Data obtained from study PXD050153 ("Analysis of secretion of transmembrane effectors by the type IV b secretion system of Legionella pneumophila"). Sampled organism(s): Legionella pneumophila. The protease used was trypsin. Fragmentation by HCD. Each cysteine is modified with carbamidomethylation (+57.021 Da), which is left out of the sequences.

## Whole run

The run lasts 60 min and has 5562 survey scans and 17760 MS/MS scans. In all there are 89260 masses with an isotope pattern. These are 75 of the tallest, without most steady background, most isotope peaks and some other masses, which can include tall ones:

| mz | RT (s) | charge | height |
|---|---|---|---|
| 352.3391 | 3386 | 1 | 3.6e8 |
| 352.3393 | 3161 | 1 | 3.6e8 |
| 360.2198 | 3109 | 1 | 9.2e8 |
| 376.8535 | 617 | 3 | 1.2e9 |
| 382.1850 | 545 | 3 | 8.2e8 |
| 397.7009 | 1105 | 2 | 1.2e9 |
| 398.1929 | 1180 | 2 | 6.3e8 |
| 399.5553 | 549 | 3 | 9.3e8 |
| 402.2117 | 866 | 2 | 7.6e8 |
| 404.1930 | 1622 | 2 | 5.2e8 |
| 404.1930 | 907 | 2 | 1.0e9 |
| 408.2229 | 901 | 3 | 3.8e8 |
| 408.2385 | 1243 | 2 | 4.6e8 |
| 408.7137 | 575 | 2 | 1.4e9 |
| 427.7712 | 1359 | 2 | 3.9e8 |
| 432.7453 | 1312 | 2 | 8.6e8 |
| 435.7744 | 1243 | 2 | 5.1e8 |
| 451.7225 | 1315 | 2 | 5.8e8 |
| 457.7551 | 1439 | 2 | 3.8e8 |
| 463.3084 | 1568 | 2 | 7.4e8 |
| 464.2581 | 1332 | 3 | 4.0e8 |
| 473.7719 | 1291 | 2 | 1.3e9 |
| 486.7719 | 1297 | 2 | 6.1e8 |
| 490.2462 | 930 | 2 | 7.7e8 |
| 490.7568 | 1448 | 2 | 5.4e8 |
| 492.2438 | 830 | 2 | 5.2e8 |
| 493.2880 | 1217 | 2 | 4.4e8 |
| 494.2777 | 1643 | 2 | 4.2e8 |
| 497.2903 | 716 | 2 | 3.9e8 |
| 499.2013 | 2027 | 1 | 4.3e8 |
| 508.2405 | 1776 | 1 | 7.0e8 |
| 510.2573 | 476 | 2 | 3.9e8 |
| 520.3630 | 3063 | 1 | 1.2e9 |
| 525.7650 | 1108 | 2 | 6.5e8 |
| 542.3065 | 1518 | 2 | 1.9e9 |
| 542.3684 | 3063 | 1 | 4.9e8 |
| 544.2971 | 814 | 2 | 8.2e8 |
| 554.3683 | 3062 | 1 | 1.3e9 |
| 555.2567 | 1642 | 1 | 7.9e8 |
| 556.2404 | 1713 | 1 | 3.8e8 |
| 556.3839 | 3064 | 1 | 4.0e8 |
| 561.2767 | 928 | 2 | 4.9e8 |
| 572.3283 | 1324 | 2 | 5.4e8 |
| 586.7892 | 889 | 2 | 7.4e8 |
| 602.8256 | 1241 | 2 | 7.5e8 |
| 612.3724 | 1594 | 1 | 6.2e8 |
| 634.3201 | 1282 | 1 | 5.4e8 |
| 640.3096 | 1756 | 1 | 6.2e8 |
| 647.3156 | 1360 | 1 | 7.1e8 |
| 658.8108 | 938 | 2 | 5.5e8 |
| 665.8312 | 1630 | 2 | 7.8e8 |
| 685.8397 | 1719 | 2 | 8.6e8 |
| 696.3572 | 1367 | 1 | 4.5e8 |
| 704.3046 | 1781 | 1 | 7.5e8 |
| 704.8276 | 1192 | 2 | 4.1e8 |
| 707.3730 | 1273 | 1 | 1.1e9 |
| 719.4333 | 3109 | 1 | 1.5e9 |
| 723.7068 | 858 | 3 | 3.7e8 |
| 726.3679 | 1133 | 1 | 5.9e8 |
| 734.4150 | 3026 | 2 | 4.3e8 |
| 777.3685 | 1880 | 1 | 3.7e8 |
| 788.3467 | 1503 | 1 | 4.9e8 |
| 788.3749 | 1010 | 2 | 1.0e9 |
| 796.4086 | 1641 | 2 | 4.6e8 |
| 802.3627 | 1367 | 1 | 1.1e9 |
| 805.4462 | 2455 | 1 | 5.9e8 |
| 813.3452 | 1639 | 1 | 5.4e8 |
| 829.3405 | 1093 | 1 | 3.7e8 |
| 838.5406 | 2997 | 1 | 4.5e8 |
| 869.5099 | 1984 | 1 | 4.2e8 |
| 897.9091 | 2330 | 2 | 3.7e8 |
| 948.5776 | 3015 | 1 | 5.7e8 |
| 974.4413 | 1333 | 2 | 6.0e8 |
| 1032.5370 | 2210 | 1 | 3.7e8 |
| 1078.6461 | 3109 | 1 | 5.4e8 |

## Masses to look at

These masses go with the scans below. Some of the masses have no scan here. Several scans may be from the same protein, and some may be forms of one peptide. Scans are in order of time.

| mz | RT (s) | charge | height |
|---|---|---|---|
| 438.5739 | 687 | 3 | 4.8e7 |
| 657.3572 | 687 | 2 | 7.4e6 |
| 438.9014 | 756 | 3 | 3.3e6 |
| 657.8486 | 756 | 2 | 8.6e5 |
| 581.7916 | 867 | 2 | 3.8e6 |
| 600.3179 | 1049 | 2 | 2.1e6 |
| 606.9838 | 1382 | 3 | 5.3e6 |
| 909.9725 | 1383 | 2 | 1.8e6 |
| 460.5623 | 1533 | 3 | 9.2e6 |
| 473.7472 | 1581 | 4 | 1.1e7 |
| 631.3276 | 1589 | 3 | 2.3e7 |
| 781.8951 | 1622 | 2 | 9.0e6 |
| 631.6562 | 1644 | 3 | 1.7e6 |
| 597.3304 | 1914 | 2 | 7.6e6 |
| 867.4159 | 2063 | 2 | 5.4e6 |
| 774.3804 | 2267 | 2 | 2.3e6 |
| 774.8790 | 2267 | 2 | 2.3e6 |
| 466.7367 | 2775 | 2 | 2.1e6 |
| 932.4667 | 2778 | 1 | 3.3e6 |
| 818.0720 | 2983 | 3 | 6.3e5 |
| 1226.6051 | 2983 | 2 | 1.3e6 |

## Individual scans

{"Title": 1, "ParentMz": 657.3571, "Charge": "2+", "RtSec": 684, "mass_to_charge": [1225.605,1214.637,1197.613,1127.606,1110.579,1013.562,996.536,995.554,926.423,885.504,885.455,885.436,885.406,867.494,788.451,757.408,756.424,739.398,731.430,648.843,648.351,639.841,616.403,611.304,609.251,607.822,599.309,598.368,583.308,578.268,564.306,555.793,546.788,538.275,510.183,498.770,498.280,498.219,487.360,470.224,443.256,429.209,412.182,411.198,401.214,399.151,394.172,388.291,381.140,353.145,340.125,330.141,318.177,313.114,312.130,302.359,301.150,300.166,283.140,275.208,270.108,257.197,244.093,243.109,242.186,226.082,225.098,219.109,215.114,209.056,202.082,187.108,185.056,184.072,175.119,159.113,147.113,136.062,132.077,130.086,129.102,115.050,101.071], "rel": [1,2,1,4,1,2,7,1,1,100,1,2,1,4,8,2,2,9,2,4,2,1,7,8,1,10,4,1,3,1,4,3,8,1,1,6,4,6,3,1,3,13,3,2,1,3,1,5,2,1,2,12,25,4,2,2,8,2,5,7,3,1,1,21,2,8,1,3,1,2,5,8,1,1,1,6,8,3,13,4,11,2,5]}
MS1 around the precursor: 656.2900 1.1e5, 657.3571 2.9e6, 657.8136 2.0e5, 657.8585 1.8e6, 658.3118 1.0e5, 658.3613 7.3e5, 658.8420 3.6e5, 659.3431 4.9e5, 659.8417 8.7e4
Proposed peptide: VSNQPGDEVLKK
Estimated confidence: high, 99%
Source protein: Sel1 repeat family protein (JBJ86_03240, A0AAN5PG60)
Matched peaks: y8 at 885.504, internal NQ at 243.109, b4 at 429.209, internal SNQ at 330.141, y1-18 at 129.102, y11^2 at 607.822, internal PGDEVL at 611.304, y1 at 147.113, b3 at 301.150, y7 at 788.451, b2 at 187.108, y9-17 at 996.536, y5 at 616.403, y2 at 275.208, y9-17^2 at 498.770, a2 at 159.113, internal PGDEV at 498.219, y3 at 388.291, internal SN at 202.082, b3-18 at 283.140, Imm-Q at 101.071, y10^2 at 564.306, y11-17^2 at 599.309, y9-18^2 at 498.280, y8-18 at 867.494, parent-17^2 at 648.843, y10 at 1127.606, y1-17 at 130.086, y4 at 487.360, y8^2 at 443.256, b4-17 at 412.182, internal PGD at 270.108, internal PGDE at 399.151, y10-17^2 at 555.793, parent-18^2 at 648.351, y11 at 1214.637, internal LK at 242.186, y9 at 1013.562, b4-18 at 411.198, y6 at 731.430, internal SNQ-18 at 312.130, internal SN-18 at 184.072, y2-18 at 257.197, y9-18 at 995.554, y10-17 at 1110.579, y11-17 at 1197.613, b9 at 926.423, internal NQ-28 at 215.114, a4 at 401.214

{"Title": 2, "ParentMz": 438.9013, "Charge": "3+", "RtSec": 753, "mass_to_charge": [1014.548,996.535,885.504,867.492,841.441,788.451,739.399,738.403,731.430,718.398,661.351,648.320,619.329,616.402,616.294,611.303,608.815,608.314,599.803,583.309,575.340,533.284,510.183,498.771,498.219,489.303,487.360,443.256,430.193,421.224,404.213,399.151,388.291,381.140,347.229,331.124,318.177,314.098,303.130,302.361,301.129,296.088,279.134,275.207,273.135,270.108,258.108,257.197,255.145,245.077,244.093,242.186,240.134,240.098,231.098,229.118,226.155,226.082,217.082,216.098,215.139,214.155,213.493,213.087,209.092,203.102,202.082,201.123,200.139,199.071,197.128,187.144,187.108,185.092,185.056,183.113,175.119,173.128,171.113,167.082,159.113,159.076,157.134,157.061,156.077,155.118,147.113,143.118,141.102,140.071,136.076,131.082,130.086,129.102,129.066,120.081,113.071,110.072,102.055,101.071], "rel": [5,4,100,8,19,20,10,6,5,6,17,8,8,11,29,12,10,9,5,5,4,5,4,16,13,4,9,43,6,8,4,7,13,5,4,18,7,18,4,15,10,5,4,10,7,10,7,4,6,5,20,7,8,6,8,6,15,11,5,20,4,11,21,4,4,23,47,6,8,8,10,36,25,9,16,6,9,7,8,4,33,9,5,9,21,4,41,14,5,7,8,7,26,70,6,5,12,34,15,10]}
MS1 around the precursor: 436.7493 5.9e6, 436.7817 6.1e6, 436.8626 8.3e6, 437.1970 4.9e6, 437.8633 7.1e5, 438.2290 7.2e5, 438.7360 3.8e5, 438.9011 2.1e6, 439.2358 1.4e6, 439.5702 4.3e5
Compared with scan 1, this peptide measures about 0.98 Da heavier. Recurring here: scan 1's y2, y3, y4, y5, y6, y7, y8 and y8^2. Shifted by that mass, divided by the ion's charge: scan 1's b4 to 430.193, y9 to 1014.548, y11^2 to 608.314.
Proposed peptide: VSNQ[Deamidated]PGDEVLKK
Estimated confidence: fairly high, 85%
Lower-ranked matches: VSN[Deamidated]QPGDEVLKK (very low, 15%)
These differ only in where the modification sits.
Source protein: Sel1 repeat family protein (JBJ86_03240, A0AAN5PG60)
Matched peaks under the best match: y8 at 885.504, y1-18 at 129.102, y8^2 at 443.256, y1 at 147.113, a2 at 159.113, y1-17 at 130.086, b2 at 187.108, y7 at 788.451, internal SNQ[Deamidated] at 331.124, y9-18^2 at 498.771, Imm-E at 102.055, internal PGDEV at 498.219, y3 at 388.291, internal PGDEVL at 611.303, y5 at 616.402, y2 at 275.207, internal PGD at 270.108, y11^2 iso1 at 608.815, y4 at 487.360, y11^2 at 608.314, y8-18 at 867.492, internal Q[Deamidated]PGD at 399.151, b4 at 430.193, y6 at 731.430, y11-17^2 at 599.803, y9 at 1014.548, y2-18 at 257.197, y9-18 at 996.535

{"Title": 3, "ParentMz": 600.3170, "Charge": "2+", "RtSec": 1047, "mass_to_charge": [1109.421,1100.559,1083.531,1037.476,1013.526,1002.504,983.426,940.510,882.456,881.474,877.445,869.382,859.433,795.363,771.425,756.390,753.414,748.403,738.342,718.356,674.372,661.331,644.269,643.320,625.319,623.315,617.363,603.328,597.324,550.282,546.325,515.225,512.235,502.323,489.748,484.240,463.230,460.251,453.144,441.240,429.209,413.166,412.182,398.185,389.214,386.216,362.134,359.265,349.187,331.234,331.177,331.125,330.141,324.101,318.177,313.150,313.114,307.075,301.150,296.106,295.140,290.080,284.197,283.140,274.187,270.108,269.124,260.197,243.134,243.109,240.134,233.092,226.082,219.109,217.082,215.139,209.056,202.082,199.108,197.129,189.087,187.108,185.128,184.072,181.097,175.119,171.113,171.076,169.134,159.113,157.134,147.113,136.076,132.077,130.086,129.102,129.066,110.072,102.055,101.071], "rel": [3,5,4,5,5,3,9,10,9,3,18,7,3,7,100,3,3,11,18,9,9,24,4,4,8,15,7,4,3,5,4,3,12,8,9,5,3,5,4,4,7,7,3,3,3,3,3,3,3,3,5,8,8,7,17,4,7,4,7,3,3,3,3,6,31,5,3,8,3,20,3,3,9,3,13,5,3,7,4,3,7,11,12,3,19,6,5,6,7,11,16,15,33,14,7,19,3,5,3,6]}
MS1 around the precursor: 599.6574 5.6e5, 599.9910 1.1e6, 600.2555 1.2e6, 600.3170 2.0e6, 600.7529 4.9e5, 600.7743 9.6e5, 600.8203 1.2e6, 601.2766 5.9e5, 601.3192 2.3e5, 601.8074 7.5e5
Proposed peptide: VSNQPGDEILK
Estimated confidence: high, 99%
Source protein: a variant or close relative of Sel1 repeat family protein (JBJ86_03240, A0AAN5PG60)
Matched peaks: y7 at 771.425, y1-18 at 129.102, y1 at 147.113, internal PGDEI at 512.235, a2 at 159.113, b2 at 187.108, y8-17 at 882.456, y6 at 674.372, y2 at 260.197, internal SNQ at 330.141, internal PGDEIL at 625.319, y4 at 502.323, b4 at 429.209, b3 at 301.150, y1-17 at 130.086, Imm-Q at 101.071, b3-18 at 283.140, y9 at 1013.526, internal PGD at 270.108, y10 at 1100.559, y8-18^2 at 441.240, y10-17 at 1083.531, Imm-E at 102.055, b4-17 at 412.182, y7-18 at 753.414, y8-18 at 881.474, y7^2 at 386.216
Another precursor seems to contribute: TDNMDYADVR/2 at m/z 600.25, with y1 at 175.119, b2 at 217.082, y2 at 274.187, b3 at 331.125, y3 at 389.214, y4 at 460.251, y5 at 623.315, y6 at 738.342, y7 at 869.382, y8 at 983.426

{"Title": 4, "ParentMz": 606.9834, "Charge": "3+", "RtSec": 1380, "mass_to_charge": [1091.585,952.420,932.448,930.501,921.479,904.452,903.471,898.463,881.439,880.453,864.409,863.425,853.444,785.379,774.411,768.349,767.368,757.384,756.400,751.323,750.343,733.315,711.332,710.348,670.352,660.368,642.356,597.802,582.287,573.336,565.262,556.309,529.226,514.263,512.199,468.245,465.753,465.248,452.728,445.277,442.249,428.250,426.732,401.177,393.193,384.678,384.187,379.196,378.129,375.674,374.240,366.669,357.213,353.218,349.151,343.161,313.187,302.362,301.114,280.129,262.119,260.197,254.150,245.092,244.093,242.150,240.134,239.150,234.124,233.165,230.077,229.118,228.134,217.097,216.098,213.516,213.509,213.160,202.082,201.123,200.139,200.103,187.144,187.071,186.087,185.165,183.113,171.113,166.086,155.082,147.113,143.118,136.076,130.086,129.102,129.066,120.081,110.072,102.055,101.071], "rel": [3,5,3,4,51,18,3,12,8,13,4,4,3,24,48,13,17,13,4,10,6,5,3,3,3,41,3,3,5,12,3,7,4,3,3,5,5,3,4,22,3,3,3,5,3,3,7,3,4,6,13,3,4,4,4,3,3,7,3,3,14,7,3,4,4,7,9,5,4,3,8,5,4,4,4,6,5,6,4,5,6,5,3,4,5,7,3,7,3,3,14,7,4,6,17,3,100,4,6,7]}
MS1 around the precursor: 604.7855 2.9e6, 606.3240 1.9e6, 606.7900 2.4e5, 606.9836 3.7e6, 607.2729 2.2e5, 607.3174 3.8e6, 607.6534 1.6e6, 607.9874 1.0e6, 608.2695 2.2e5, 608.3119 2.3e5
Proposed peptide: QKLDNEGIFNSQANLK
Estimated confidence: high, 99%
Source protein: Sel1 repeat family protein (JBJ86_03240, A0AAN5PG60)
Matched peaks: b2-18^2 at 120.081, y8 at 921.479, y7 at 774.411, y6 at 660.368, b7 at 785.379, y4 at 445.277, y8-17 at 904.452, y1-18 at 129.102, b7-18 at 767.368, internal FN at 262.119, y1 at 147.113, y3 at 374.240, b8-18 at 880.453, b7-17 at 768.349, y7-17 at 757.384, y5 at 573.336, b8 at 898.463, b2-17 at 240.134, internal DN at 230.077, b8-17 at 881.439, y5-17 at 556.309, internal GI-28 at 143.118, y2 at 260.197, internal GI at 171.113, a1 at 101.071, b7-18^2 at 384.187, internal NL-28 at 200.139, Imm-E at 102.055, y1-17 at 130.086, internal AN at 186.087, b2-18 at 239.150, b4-17 at 468.245, internal LD-28 at 201.123, b5-17 at 582.287, internal LD at 229.118, internal QA at 200.103, internal NSQA at 401.177, internal NL at 228.134, y7-18 at 756.400, internal SQ at 216.098, y3-17 at 357.213, internal NS at 202.082, internal FN-28 at 234.124, internal EG at 187.071, y8-17^2 at 452.728, internal NE at 244.093, internal FNS at 349.151, b3-17 at 353.218, y6-18 at 642.356, b7-17^2 at 384.678, y4-17 at 428.250, b7^2 at 393.193, y10 at 1091.585, y8-18 at 903.471, internal NEG at 301.114, b9-18^2 at 514.263, internal LDN at 343.161, b6-18 at 710.348, b6-17 at 711.332, y7-17^2 at 379.196

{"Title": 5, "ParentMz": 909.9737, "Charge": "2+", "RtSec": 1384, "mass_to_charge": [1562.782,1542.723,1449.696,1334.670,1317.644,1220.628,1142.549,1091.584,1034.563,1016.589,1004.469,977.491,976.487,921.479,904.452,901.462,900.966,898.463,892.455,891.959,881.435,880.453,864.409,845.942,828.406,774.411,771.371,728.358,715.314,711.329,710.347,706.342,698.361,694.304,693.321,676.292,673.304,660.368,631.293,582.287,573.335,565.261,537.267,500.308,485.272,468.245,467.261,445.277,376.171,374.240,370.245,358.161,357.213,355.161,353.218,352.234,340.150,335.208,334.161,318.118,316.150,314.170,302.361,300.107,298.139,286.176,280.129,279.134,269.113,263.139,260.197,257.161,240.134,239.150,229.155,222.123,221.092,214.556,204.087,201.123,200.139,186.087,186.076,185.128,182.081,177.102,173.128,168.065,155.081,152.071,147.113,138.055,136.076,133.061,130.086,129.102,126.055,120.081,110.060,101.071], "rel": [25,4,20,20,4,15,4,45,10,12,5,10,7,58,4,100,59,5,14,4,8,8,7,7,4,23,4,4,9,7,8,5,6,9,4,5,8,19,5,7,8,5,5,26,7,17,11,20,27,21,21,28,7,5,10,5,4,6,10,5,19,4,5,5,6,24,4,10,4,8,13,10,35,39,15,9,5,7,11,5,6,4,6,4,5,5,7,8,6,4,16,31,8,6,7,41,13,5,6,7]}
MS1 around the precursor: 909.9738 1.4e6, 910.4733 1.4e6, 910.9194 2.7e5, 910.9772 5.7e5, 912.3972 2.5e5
Same neutral mass as scan 4, in a different charge state and at about the same time. Shared peaks include scan 4's y2, y3, y4, y5, y6, y7, y8 and y10.
Proposed peptide: QKLDNEGIFNSQANLK
Estimated confidence: high, 99%
Source protein: Sel1 repeat family protein (JBJ86_03240, A0AAN5PG60)
Matched peaks: parent-17^2 at 901.462, parent-18^2 at 900.966, y8 at 921.479, y10 at 1091.584, y1-18 at 129.102, b2-18 at 239.150, b2-17 at 240.134, y14 at 1562.782, y7 at 774.411, y3 at 374.240, b3 at 370.245, y4 at 445.277, y13 at 1449.696, y12 at 1334.670, y6 at 660.368, b4-17 at 468.245, y1 at 147.113, y11 at 1220.628, y2 at 260.197, b4-18 at 467.261, b3-17 at 353.218, y9 at 1034.563, b2 at 257.161, b8-18 at 880.453, b6-18 at 710.347, b8-17 at 881.435, y5 at 573.335, b6-17 at 711.329, y15^2 at 845.942, y3-17 at 357.213, b4 at 485.272, y1-17 at 130.086, a1 at 101.071, b5-17 at 582.287, b8 at 898.463, Imm-F at 120.081, b3-18 at 352.234, b6 at 728.358, y8-17 at 904.452, b14-18^2 at 771.371, y12-17 at 1317.644, internal AN at 186.087, b10-17 at 1142.549, b14-17 at 1542.723, b15-17^2 at 828.406

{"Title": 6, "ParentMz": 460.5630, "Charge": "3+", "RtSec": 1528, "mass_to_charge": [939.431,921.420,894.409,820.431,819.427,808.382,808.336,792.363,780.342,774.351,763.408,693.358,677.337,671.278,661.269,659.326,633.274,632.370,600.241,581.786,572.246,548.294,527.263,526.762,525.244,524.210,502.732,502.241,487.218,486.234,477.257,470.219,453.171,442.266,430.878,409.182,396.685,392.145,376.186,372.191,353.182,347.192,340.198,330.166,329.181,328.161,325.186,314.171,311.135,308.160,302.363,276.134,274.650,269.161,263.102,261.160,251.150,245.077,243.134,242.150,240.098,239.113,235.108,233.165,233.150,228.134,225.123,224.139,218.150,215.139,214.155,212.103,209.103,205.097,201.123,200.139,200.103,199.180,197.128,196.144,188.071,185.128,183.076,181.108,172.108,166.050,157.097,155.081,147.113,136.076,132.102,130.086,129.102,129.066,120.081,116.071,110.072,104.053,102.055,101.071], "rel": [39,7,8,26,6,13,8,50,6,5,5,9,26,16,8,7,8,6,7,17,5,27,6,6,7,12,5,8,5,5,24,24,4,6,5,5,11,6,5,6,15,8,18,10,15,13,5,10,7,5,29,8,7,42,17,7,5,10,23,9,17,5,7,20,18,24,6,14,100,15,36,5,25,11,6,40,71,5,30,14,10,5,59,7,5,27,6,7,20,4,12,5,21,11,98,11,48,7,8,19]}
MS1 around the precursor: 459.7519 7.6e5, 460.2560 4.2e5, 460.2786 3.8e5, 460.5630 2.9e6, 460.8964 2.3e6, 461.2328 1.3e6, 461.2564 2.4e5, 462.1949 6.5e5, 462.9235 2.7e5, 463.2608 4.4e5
Proposed peptide: AQQLFDEAHAHL
Estimated confidence: high, 99%
Source protein: Sel1 repeat family protein (JBJ86_03240, A0AAN5PG60)
Matched peaks: Imm-F at 120.081, b2 at 200.103, b2-17 at 183.076, y7 at 792.363, Imm-H at 110.072, y2 at 269.161, y8 at 939.431, internal QL-28 at 214.155, y5 at 548.294, y6 at 677.337, internal AH at 209.103, y4 at 477.257, y8^2 at 470.219, internal LF-28 at 233.165, Imm-Q at 101.071, y3 at 340.198, y10-18^2 at 581.786, internal FD at 263.102, b3 at 328.161, y1 at 132.102, y7^2 at 396.685, y6-18^2 at 330.166, internal DE at 245.077, internal QL at 242.150, Imm-E at 102.055, y5^2 at 274.650, internal FD-28 at 235.108, b3-17 at 311.135, internal AH-28 at 181.108, internal LF at 261.160, y8-18 at 921.420, y6-18 at 659.326, y9^2 iso1 at 527.263, y9^2 at 526.762, internal FDE at 392.145, internal LFD at 376.186, a2 at 172.108, internal EAHA at 409.182, y7-18 at 774.351, y2-18 at 251.150, internal DEAH at 453.171

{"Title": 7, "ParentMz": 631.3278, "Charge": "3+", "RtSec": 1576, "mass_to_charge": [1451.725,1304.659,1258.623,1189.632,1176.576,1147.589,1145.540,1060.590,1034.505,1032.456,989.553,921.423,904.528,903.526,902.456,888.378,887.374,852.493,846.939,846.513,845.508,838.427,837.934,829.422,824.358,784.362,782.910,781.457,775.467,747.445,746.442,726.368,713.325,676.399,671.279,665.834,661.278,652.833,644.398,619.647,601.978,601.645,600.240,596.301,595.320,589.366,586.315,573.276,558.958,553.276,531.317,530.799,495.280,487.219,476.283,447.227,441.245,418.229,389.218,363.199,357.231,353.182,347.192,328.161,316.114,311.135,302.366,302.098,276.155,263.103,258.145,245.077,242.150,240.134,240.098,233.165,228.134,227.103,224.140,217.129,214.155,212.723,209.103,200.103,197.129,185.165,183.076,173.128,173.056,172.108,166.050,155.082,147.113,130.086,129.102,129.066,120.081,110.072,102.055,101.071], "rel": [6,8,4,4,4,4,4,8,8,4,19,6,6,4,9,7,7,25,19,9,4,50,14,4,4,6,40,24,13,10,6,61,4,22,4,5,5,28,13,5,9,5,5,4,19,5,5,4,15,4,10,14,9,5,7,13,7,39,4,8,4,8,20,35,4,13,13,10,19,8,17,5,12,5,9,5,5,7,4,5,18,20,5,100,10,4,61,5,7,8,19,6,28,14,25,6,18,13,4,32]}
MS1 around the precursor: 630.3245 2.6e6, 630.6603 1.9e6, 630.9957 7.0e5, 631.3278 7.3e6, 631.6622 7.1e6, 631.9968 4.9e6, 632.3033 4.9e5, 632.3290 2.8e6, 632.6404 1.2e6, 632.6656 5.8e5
Proposed peptide: AQQLFDEAHAHLIAAEK
Estimated confidence: low, 50%
Lower-ranked matches: AQQLFDEAHAHLLAAEK (low, 50%)
These differ only by I and L, which have the same mass.
Source protein: Sel1 repeat family protein (JBJ86_03240, A0AAN5PG60)
Matched peaks under the best match: b2 at 200.103, b2-17 at 183.076, y13^2 at 726.368, y15-17^2 at 838.427, y14^2 at 782.910, y4 at 418.229, b3 at 328.161, Imm-Q at 101.071, y1 at 147.113, y12^2 at 652.833, y1-18 at 129.102, y8 at 852.493, y7 at 781.457, y3 at 347.192, y15^2 at 846.939, y11^2 at 595.320, y2 at 276.155, y9 at 989.553, Imm-F at 120.081, internal QL-28 at 214.155, y2-18 at 258.145, y10^2 at 530.799, y1-17 at 130.086, y15-18^2 at 837.934, y6 at 644.398, Imm-H at 110.072, b3-17 at 311.135, internal QL at 242.150, y5 at 531.317, y16-17^2 at 902.456, y9^2 at 495.280, y12 at 1304.659, y10 at 1060.590, internal FD at 263.103, a2 at 172.108, b4 at 441.245, y13 at 1451.725, y11-18^2 at 586.315, internal DE at 245.077, internal AH at 209.103, Imm-E at 102.055, internal DEA at 316.114, internal QLF at 389.218, y11 at 1189.632

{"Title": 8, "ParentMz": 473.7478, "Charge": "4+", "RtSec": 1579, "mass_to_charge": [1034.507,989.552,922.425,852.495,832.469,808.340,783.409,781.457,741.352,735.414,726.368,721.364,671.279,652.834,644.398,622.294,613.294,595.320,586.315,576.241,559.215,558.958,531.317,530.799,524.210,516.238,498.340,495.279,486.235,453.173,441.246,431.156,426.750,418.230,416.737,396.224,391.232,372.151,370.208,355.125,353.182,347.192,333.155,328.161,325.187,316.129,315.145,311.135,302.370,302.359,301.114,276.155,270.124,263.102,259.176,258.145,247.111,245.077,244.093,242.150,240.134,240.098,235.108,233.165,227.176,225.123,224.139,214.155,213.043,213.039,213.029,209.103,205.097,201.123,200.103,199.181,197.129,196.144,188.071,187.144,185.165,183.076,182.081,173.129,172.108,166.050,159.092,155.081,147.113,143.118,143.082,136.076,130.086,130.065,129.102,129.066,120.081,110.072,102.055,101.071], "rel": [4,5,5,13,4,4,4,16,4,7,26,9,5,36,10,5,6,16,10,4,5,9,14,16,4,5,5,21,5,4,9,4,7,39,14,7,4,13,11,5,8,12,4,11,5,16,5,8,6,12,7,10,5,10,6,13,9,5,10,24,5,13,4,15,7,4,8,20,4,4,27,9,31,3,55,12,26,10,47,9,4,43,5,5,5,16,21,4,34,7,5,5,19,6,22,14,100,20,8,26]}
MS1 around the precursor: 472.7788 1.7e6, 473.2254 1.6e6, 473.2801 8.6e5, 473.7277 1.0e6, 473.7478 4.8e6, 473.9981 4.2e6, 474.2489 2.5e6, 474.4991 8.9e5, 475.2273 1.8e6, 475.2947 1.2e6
Proposed peptide: AQQLFDEAHAHLIAAEK
Estimated confidence: low, 50%
Lower-ranked matches: AQQLFDEAHAHLLAAEK (low, 50%)
These differ only by I and L, which have the same mass.
Source protein: Sel1 repeat family protein (JBJ86_03240, A0AAN5PG60)
Matched peaks under the best match: Imm-F at 120.081, b2 at 200.103, b2-17 at 183.076, y4 at 418.230, y12^2 at 652.834, y1 at 147.113, Imm-Q at 101.071, y13^2 at 726.368, internal QL at 242.150, y1-18 at 129.102, y9^2 at 495.279, Imm-H at 110.072, internal QL-28 at 214.155, y1-17 at 130.086, y11^2 at 595.320, y7 at 781.457, y10^2 at 530.799, y5 at 531.317, y8 at 852.495, y2-18 at 258.145, y3 at 347.192, internal LI-28 at 199.181, b3 at 328.161, internal QQL at 370.208, y11-18^2 at 586.315, y2 at 276.155, y6 at 644.398, internal FD at 263.102, internal AH at 209.103, b4 at 441.246, b3-17 at 311.135, Imm-E at 102.055, internal LI at 227.176, y8^2 at 426.750, y9 at 989.552, a2 at 172.108, internal AA at 143.082, internal DE at 245.077, internal FD-28 at 235.108, internal DEAH at 453.173, y7^2 at 391.232

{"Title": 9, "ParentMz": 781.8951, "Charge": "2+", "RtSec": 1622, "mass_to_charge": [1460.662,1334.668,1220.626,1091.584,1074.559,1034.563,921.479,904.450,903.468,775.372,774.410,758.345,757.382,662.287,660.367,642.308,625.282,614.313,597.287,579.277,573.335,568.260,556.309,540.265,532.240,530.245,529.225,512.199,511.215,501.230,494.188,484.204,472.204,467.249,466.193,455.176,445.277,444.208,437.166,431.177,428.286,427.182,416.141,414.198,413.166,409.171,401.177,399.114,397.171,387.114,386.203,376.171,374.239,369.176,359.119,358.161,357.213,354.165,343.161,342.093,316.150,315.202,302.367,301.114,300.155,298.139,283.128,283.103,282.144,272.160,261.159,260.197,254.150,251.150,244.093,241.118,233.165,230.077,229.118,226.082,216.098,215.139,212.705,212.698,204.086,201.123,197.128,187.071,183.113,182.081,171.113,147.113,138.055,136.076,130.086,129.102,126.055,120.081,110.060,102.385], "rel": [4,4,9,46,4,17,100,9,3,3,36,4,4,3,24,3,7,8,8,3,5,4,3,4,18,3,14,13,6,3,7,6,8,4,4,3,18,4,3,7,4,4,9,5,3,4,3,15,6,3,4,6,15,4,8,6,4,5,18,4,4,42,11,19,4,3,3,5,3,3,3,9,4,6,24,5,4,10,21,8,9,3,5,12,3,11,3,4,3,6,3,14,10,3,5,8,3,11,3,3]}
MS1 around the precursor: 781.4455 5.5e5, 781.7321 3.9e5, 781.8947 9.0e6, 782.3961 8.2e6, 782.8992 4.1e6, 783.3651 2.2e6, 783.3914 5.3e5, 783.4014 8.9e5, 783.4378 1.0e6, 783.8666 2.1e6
Compared with scan 4, this peptide measures about 256.15 Da lighter. Shared peaks include scan 4's y2, y3, y4, y5, y6, y7, y8 and y10. Shifted by that mass: that scan's b7 to 529.225 (b5 here), b8 to 642.308 (b6 here).
Proposed peptide: LDNEGIFNSQANLK
Estimated confidence: high, 99%
Source protein: Sel1 repeat family protein (JBJ86_03240, A0AAN5PG60)
Matched peaks: y8 at 921.479, y10 at 1091.584, y7 at 774.410, internal NE at 244.093, y6 at 660.367, b2 at 229.118, internal NEG at 301.114, y4 at 445.277, b3 at 343.161, y9 at 1034.563, y3 at 374.239, y1 at 147.113, b5 at 529.225, b5-17 at 512.199, a2 at 201.123, Imm-F at 120.081, internal DN at 230.077, internal SQ at 216.098, y8-17 at 904.450, internal DNEG at 416.141, y11 at 1220.626, y2 at 260.197, b4 at 472.204, internal NE-18 at 226.082, a6 at 614.313, y1-18 at 129.102, internal DNE at 359.119, b6-17 at 625.282, b5-18 at 511.215, internal NEGI at 414.198, y1-17 at 130.086, y5 at 573.335, internal NEG-18 at 283.103, internal IF-28 at 233.165, y12 at 1334.668, y3-17 at 357.213, y10-17 at 1074.559, internal EGI at 300.155, internal EG at 187.071, y7-17 at 757.382, a4 at 444.208, internal NSQA at 401.177, y8-18 at 903.468, b6 at 642.308, internal GI at 171.113, a5 at 501.230, internal IF at 261.159, y5-17 at 556.309, b4-17 at 455.176, internal EGI-18 at 282.144

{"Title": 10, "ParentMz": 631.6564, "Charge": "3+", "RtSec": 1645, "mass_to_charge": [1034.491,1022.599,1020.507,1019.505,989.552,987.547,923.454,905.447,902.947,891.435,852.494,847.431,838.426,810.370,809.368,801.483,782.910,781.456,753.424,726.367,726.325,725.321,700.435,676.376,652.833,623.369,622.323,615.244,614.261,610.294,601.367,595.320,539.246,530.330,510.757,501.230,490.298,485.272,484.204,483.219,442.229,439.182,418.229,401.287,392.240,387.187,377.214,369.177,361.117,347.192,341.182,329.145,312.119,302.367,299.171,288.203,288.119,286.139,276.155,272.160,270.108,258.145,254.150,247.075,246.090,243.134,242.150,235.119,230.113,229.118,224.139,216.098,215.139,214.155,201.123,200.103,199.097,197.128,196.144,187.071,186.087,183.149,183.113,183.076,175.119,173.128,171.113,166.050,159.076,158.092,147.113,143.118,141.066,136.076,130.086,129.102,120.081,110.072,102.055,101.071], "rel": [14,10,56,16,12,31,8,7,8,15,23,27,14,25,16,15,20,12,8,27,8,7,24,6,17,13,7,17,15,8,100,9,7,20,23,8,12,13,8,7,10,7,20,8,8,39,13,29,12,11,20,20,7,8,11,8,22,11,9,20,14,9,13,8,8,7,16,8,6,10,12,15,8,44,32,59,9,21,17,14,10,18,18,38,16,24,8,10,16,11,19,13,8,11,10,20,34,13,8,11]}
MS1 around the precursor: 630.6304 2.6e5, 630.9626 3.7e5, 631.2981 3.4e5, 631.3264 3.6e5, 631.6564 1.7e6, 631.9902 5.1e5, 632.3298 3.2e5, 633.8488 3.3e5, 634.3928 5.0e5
Proposed peptide: AQQ[Deamidated]LFDEAHAHLIAAEK
Estimated confidence: medium, 70%
Lower-ranked matches: AQQ[Deamidated]LFDEAHAHLLAAEK (very low, 30%)
These differ only by I and L, which have the same mass.
Source protein: Sel1 repeat family protein (JBJ86_03240, A0AAN5PG60)
Matched peaks under the best match: b2 at 200.103, b2-17 at 183.076, Imm-F at 120.081, y15^2 at 847.431, y13^2 at 726.367, y8 at 852.494, y1-18 at 129.102, b3 at 329.145, y4 at 418.229, y14^2 at 782.910, y1 at 147.113, y12^2 at 652.833, y15-18^2 at 838.426, Imm-H at 110.072, y9 at 989.552, y7 at 781.456, y3 at 347.192, Imm-Q at 101.071, b4 at 442.229, y1-17 at 130.086, y2 at 276.155, y11^2 at 595.320, y2-18 at 258.145, Imm-E at 102.055, y16-17^2 at 902.947, b3-17 at 312.119

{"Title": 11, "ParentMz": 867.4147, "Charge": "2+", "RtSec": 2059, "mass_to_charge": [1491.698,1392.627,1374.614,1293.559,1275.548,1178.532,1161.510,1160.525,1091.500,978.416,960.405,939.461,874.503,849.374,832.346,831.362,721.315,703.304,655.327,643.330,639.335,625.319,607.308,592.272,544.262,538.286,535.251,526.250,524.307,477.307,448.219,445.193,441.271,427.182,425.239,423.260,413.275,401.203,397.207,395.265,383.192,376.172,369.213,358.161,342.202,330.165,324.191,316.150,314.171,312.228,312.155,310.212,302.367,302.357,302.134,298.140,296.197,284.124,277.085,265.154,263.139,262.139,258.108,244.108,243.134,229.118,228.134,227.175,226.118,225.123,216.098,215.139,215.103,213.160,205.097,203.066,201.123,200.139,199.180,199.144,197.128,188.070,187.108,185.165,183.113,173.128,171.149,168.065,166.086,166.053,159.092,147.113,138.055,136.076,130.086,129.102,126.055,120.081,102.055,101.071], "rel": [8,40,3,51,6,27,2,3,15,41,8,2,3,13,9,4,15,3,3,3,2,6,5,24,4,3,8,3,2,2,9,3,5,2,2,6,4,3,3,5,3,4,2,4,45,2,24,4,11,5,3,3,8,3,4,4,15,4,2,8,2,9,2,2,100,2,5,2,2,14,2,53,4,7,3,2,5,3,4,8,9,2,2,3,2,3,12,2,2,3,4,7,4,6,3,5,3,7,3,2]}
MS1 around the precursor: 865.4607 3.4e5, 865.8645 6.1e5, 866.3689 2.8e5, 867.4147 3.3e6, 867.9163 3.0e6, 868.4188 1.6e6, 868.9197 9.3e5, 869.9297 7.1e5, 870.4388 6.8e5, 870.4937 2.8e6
Proposed peptide: ELVVDSIEQEGSWDK
Estimated confidence: high, 99%
Source protein: Sel1 repeat family protein (JBJ86_03240, A0AAN5PG60)
Matched peaks: b2 at 243.134, a2 at 215.139, y11 at 1293.559, b3 at 342.202, y8 at 978.416, y12 at 1392.627, y10 at 1178.532, y5 at 592.272, b3-18 at 324.191, y9 at 1091.500, y6 at 721.315, b2-18 at 225.123, y7 at 849.374, internal VV-28 at 171.149, internal VVD at 314.171, y3 at 448.219, y2 at 262.139, y7-17 at 832.346, y4 at 535.251, y13 at 1491.698, y8-18 at 960.405, internal VV at 199.144, internal LV at 213.160, y1 at 147.113, y11-18 at 1275.548, b6-18 at 625.319, b4-18 at 423.260, internal LVV at 312.228, b4 at 441.271, y1-18 at 129.102, internal SI at 201.123, internal VDS-18 at 284.124, a4 at 413.275, y7-18 at 831.362, Imm-W at 159.092, internal VDS at 302.134, internal VD at 215.103, internal DSI-18 at 298.140, internal DSI at 316.150, internal LV-28 at 185.165, internal DSIE at 445.193, b5-18 at 538.286, b6 at 643.330, a1 at 102.055, y6-18 at 703.304, y12-18 at 1374.614, y10-18 at 1160.525, y1-17 at 130.086, internal VVDS at 401.203, internal SI-28 at 173.128, internal SIE-18 at 312.155, internal VD-28 at 187.108, internal EQ at 258.108, Imm-Q at 101.071, internal DS at 203.066, y10-17 at 1161.510, internal SI-18 at 183.113, internal SIE at 330.165

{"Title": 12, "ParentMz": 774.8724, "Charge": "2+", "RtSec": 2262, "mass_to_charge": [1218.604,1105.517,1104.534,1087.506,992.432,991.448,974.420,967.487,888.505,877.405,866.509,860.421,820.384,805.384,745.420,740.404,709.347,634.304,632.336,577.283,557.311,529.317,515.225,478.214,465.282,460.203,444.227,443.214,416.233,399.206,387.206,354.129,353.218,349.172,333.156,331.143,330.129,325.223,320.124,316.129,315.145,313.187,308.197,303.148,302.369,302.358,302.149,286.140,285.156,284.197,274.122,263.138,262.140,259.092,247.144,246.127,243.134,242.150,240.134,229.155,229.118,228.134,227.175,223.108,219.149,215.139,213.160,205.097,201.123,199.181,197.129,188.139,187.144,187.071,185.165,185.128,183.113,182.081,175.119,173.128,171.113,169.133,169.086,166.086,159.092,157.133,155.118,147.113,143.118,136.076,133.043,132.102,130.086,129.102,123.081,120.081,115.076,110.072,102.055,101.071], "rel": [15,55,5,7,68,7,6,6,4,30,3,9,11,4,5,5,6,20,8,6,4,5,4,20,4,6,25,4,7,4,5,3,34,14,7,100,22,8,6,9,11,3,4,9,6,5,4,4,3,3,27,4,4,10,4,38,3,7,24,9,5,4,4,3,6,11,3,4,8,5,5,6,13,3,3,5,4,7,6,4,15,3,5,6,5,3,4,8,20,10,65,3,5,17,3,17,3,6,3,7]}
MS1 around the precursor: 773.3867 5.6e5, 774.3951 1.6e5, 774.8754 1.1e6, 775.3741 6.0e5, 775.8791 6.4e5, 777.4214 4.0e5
Proposed peptide: GLCIIN[Deamidated]GWGVESDK
Estimated confidence: high, 99%
Source protein: Sel1 repeat family protein (JBJ86_03240, A0AAN5PG60)
Matched peaks: b3 at 331.143, y9 at 992.432, Imm-C(cam) at 133.043, y10 at 1105.517, internal LC-28 at 246.127, y8 at 877.405, internal LC at 274.122, b4 at 444.227, y6 at 634.304, y4 at 478.214, a2 at 143.118, y1-18 at 129.102, y11 at 1218.604, b2 at 171.113, y3 at 349.172, y7 at 820.384, a3 at 303.148, y1 at 147.113, internal IN[Deamidated]-28 at 201.123, a4 at 416.233, y10-18 at 1087.506, y4-18 at 460.203, y9-18 at 974.420, y5 at 577.283, internal LCI at 387.206, internal II-28 at 199.181, internal IN[Deamidated] at 229.118, y1-17 at 130.086, a5 at 529.317, Imm-W at 159.092, y2 at 262.140, internal II at 227.175, b5 at 557.311, internal IN[Deamidated]G at 286.140, Imm-E at 102.055

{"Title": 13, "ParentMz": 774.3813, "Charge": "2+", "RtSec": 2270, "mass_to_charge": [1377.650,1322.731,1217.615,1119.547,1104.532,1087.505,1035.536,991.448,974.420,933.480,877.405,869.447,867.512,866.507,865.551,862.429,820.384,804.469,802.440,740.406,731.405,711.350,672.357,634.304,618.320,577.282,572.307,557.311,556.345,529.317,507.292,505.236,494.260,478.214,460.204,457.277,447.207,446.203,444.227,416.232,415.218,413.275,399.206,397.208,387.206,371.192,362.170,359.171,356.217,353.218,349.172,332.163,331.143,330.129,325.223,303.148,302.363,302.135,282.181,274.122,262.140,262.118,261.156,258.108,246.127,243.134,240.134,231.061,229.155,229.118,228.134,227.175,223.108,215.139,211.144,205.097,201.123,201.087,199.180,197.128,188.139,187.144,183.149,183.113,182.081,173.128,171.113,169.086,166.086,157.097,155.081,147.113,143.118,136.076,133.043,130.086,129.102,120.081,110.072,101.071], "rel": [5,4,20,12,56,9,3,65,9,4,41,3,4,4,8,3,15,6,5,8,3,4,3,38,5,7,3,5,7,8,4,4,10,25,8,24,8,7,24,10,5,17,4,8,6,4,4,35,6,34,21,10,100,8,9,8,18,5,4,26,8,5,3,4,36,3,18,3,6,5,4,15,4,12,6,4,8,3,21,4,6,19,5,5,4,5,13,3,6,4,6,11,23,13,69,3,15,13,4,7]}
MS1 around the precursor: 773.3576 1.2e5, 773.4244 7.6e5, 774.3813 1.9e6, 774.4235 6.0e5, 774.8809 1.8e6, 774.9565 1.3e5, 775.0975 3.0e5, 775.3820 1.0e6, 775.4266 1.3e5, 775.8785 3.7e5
Relative to scan 12, the neutral mass is about 0.98 Da lighter. Recurring here: that scan's y1, y2, y3, y4, y5, y6, y7 and y8. Shifted by that mass: scan 12's y9 to 991.448, y10 to 1104.532, y11 to 1217.615.
Proposed peptide: GLCIINGWGVESDK
Estimated confidence: high, 99%
Source protein: Sel1 repeat family protein (JBJ86_03240, A0AAN5PG60)
Matched peaks: b3 at 331.143, Imm-C(cam) at 133.043, y9 at 991.448, y10 at 1104.532, y8 at 877.405, y6 at 634.304, internal LC-28 at 246.127, internal LC at 274.122, y4 at 478.214, b4 at 444.227, a2 at 143.118, internal II-28 at 199.180, y3 at 349.172, y11 at 1217.615, internal II at 227.175, y7 at 820.384, y1-18 at 129.102, b2 at 171.113, y1 at 147.113, a4 at 416.232, y10-17 at 1087.505, y9-17 at 974.420, internal VE-28 at 201.123, a3 at 303.148, y2 at 262.140, y4-18 at 460.204, a5 at 529.317, y5 at 577.282, internal LCI at 387.206, internal VE at 229.118, b5 at 557.311, y12 at 1377.650, internal IN at 228.134, b7-17 at 711.350, internal GV at 157.097, y1-17 at 130.086

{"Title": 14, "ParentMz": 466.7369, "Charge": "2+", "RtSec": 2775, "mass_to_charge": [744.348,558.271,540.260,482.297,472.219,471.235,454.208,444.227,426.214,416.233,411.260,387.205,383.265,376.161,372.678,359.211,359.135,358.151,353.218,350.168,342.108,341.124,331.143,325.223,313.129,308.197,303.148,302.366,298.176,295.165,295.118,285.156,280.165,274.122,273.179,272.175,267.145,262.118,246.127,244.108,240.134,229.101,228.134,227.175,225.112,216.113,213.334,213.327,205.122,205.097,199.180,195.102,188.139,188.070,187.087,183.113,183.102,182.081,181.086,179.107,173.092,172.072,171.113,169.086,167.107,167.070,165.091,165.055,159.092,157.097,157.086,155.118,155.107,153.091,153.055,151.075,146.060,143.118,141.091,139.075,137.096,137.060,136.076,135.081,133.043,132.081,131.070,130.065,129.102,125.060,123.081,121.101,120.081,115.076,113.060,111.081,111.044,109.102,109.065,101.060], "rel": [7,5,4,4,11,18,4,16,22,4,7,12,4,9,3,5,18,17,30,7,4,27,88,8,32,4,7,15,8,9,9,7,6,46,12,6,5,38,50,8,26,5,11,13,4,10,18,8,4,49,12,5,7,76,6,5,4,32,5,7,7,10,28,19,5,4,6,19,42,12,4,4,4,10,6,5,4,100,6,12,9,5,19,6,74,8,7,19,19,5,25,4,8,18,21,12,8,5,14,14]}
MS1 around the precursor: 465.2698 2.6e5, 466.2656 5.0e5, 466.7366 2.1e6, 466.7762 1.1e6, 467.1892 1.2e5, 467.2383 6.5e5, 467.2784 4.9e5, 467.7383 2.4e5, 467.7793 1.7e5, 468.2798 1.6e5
Against scan 13, the neutral mass is about 615.29 Da lighter. The peaks in common include that scan's b2, b3 and b4. Moved by the same mass: scan 13's y7 to 205.097 (y1 here), y8 to 262.118 (y2 here), y9 to 376.161 (y3 here).
Proposed peptide: GLCIINGW
Estimated confidence: high, 99%
Source protein: Sel1 repeat family protein (JBJ86_03240, A0AAN5PG60)
Matched peaks: a2 at 143.118, b3 at 331.143, Imm-C(cam) at 133.043, y1 at 205.097, Imm-W at 159.092, y2 at 262.118, b3-18 at 313.129, b2 at 171.113, b4-18 at 426.214, y3-17 at 359.135, y4-18 at 471.235, y3-18 at 358.151, b4 at 444.227, internal LCI at 387.205, y4-17 at 472.219, y3 at 376.161, y2-18 at 244.108, internal ING at 285.156, a3 at 303.148, y1-18 at 187.087, a4 at 416.233

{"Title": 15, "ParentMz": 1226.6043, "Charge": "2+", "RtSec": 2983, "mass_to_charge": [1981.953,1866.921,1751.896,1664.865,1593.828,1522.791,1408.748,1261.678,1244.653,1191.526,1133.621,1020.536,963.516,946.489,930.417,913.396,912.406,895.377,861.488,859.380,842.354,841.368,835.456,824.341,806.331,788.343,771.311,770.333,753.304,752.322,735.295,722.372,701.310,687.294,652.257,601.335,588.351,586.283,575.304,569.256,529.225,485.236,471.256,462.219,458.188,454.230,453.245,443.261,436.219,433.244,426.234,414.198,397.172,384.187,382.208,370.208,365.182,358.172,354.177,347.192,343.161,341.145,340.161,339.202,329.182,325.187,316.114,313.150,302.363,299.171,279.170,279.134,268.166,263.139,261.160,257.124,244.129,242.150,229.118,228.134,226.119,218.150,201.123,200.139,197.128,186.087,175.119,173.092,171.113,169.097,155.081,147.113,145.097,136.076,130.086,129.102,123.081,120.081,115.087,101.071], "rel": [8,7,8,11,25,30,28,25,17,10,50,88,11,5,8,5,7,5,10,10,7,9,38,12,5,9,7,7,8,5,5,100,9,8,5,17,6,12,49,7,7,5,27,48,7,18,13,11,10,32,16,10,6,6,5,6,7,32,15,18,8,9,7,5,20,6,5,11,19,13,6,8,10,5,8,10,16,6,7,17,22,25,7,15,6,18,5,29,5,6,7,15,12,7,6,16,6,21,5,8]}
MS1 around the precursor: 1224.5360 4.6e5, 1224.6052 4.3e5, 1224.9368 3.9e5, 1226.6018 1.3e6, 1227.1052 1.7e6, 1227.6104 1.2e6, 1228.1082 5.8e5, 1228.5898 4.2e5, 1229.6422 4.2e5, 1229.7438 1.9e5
Proposed peptide: TAANLDDSAANFQLGQIFLDEAK
Estimated confidence: high, 99%
Source protein: Sel1 repeat family protein (JBJ86_03240, A0AAN5PG60)
Matched peaks: y6 at 722.372, y9 at 1020.536, y10 at 1133.621, y5 at 575.304, y4 at 462.219, y7 at 835.456, b4 at 358.172, y13 at 1522.791, b2 at 173.092, y12 at 1408.748, b5 at 471.256, y2 at 218.150, y14 at 1593.828, y11 at 1261.678, b3-18 at 226.119, Imm-F at 120.081, y3-18 at 329.182, y3 at 347.192, internal AN at 186.087, b5-17 at 454.230, y11-17 at 1244.653, internal NL at 228.134, b3 at 244.129, y1-18 at 129.102, y2-18 at 200.139, y1 at 147.113, internal ANL at 299.171, b5-18 at 453.245, b6 at 586.283, a2 at 145.097, a5 at 443.261, y15 at 1664.865, y8 at 963.516, internal ANLD at 414.198, b9 at 859.380, b12 at 1191.526, internal AAN at 257.124, b9-18 at 841.368, b8 at 788.343, b7 at 701.310, b4-17 at 341.145, b10 at 930.417, Imm-Q at 101.071, y18 at 1981.953, internal NLD at 343.161, y16 at 1751.896, internal IF at 261.160, internal NLDD at 458.188, b6-17 at 569.256, b9-17 at 842.354, b10-18 at 912.406, y2-17 at 201.123, y17 at 1866.921, b8-17 at 771.311, b8-18 at 770.333, internal LD at 229.118, b4-18 at 340.161, b2-18 at 155.081, y1-17 at 130.086, internal AANL at 370.208, internal QL at 242.150, b10-17 at 913.396, y8-17 at 946.489, internal LG at 171.113, internal DEA at 316.114

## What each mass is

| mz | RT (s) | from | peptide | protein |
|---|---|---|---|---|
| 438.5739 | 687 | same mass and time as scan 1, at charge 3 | VSNQPGDEVLKK | Sel1 repeat family protein (A0AAN5PG60) |
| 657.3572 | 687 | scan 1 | VSNQPGDEVLKK | Sel1 repeat family protein (A0AAN5PG60) |
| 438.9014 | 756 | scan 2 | VSNQ[Deamidated]PGDEVLKK (site uncertain) | Sel1 repeat family protein (A0AAN5PG60) |
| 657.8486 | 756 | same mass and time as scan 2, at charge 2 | VSNQ[Deamidated]PGDEVLKK (site uncertain) | Sel1 repeat family protein (A0AAN5PG60) |
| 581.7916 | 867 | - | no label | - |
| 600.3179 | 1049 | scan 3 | VSNQPGDEILK | a variant or close relative of Sel1 repeat family protein (A0AAN5PG60) |
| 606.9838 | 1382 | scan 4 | QKLDNEGIFNSQANLK | Sel1 repeat family protein (A0AAN5PG60) |
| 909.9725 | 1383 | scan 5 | QKLDNEGIFNSQANLK | Sel1 repeat family protein (A0AAN5PG60) |
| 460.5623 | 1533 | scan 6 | AQQLFDEAHAHL | Sel1 repeat family protein (A0AAN5PG60) |
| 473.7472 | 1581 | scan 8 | AQQLFDEAHAHLIAAEK (I or L uncertain) | Sel1 repeat family protein (A0AAN5PG60) |
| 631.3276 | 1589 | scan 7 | AQQLFDEAHAHLIAAEK (I or L uncertain) | Sel1 repeat family protein (A0AAN5PG60) |
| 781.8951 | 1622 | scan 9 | LDNEGIFNSQANLK | Sel1 repeat family protein (A0AAN5PG60) |
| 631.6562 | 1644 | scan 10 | AQQ[Deamidated]LFDEAHAHLIAAEK (I or L uncertain) | Sel1 repeat family protein (A0AAN5PG60) |
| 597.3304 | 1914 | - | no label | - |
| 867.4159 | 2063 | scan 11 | ELVVDSIEQEGSWDK | Sel1 repeat family protein (A0AAN5PG60) |
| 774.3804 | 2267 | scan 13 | GLCIINGWGVESDK | Sel1 repeat family protein (A0AAN5PG60) |
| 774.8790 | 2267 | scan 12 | GLCIIN[Deamidated]GWGVESDK | Sel1 repeat family protein (A0AAN5PG60) |
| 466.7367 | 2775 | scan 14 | GLCIINGW | Sel1 repeat family protein (A0AAN5PG60) |
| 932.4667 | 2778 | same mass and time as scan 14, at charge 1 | GLCIINGW | Sel1 repeat family protein (A0AAN5PG60) |
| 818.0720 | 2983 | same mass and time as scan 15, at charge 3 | TAANLDDSAANFQLGQIFLDEAK | Sel1 repeat family protein (A0AAN5PG60) |
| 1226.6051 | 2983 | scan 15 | TAANLDDSAANFQLGQIFLDEAK | Sel1 repeat family protein (A0AAN5PG60) |

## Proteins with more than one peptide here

- Scans 1, 2, 3, 4, 5, 6, 7, 8, 9, 10, 11, 12, 13, 14 and 15: 10 peptides of Sel1 repeat family protein (JBJ86_03240, A0AAN5PG60) or of its close relatives.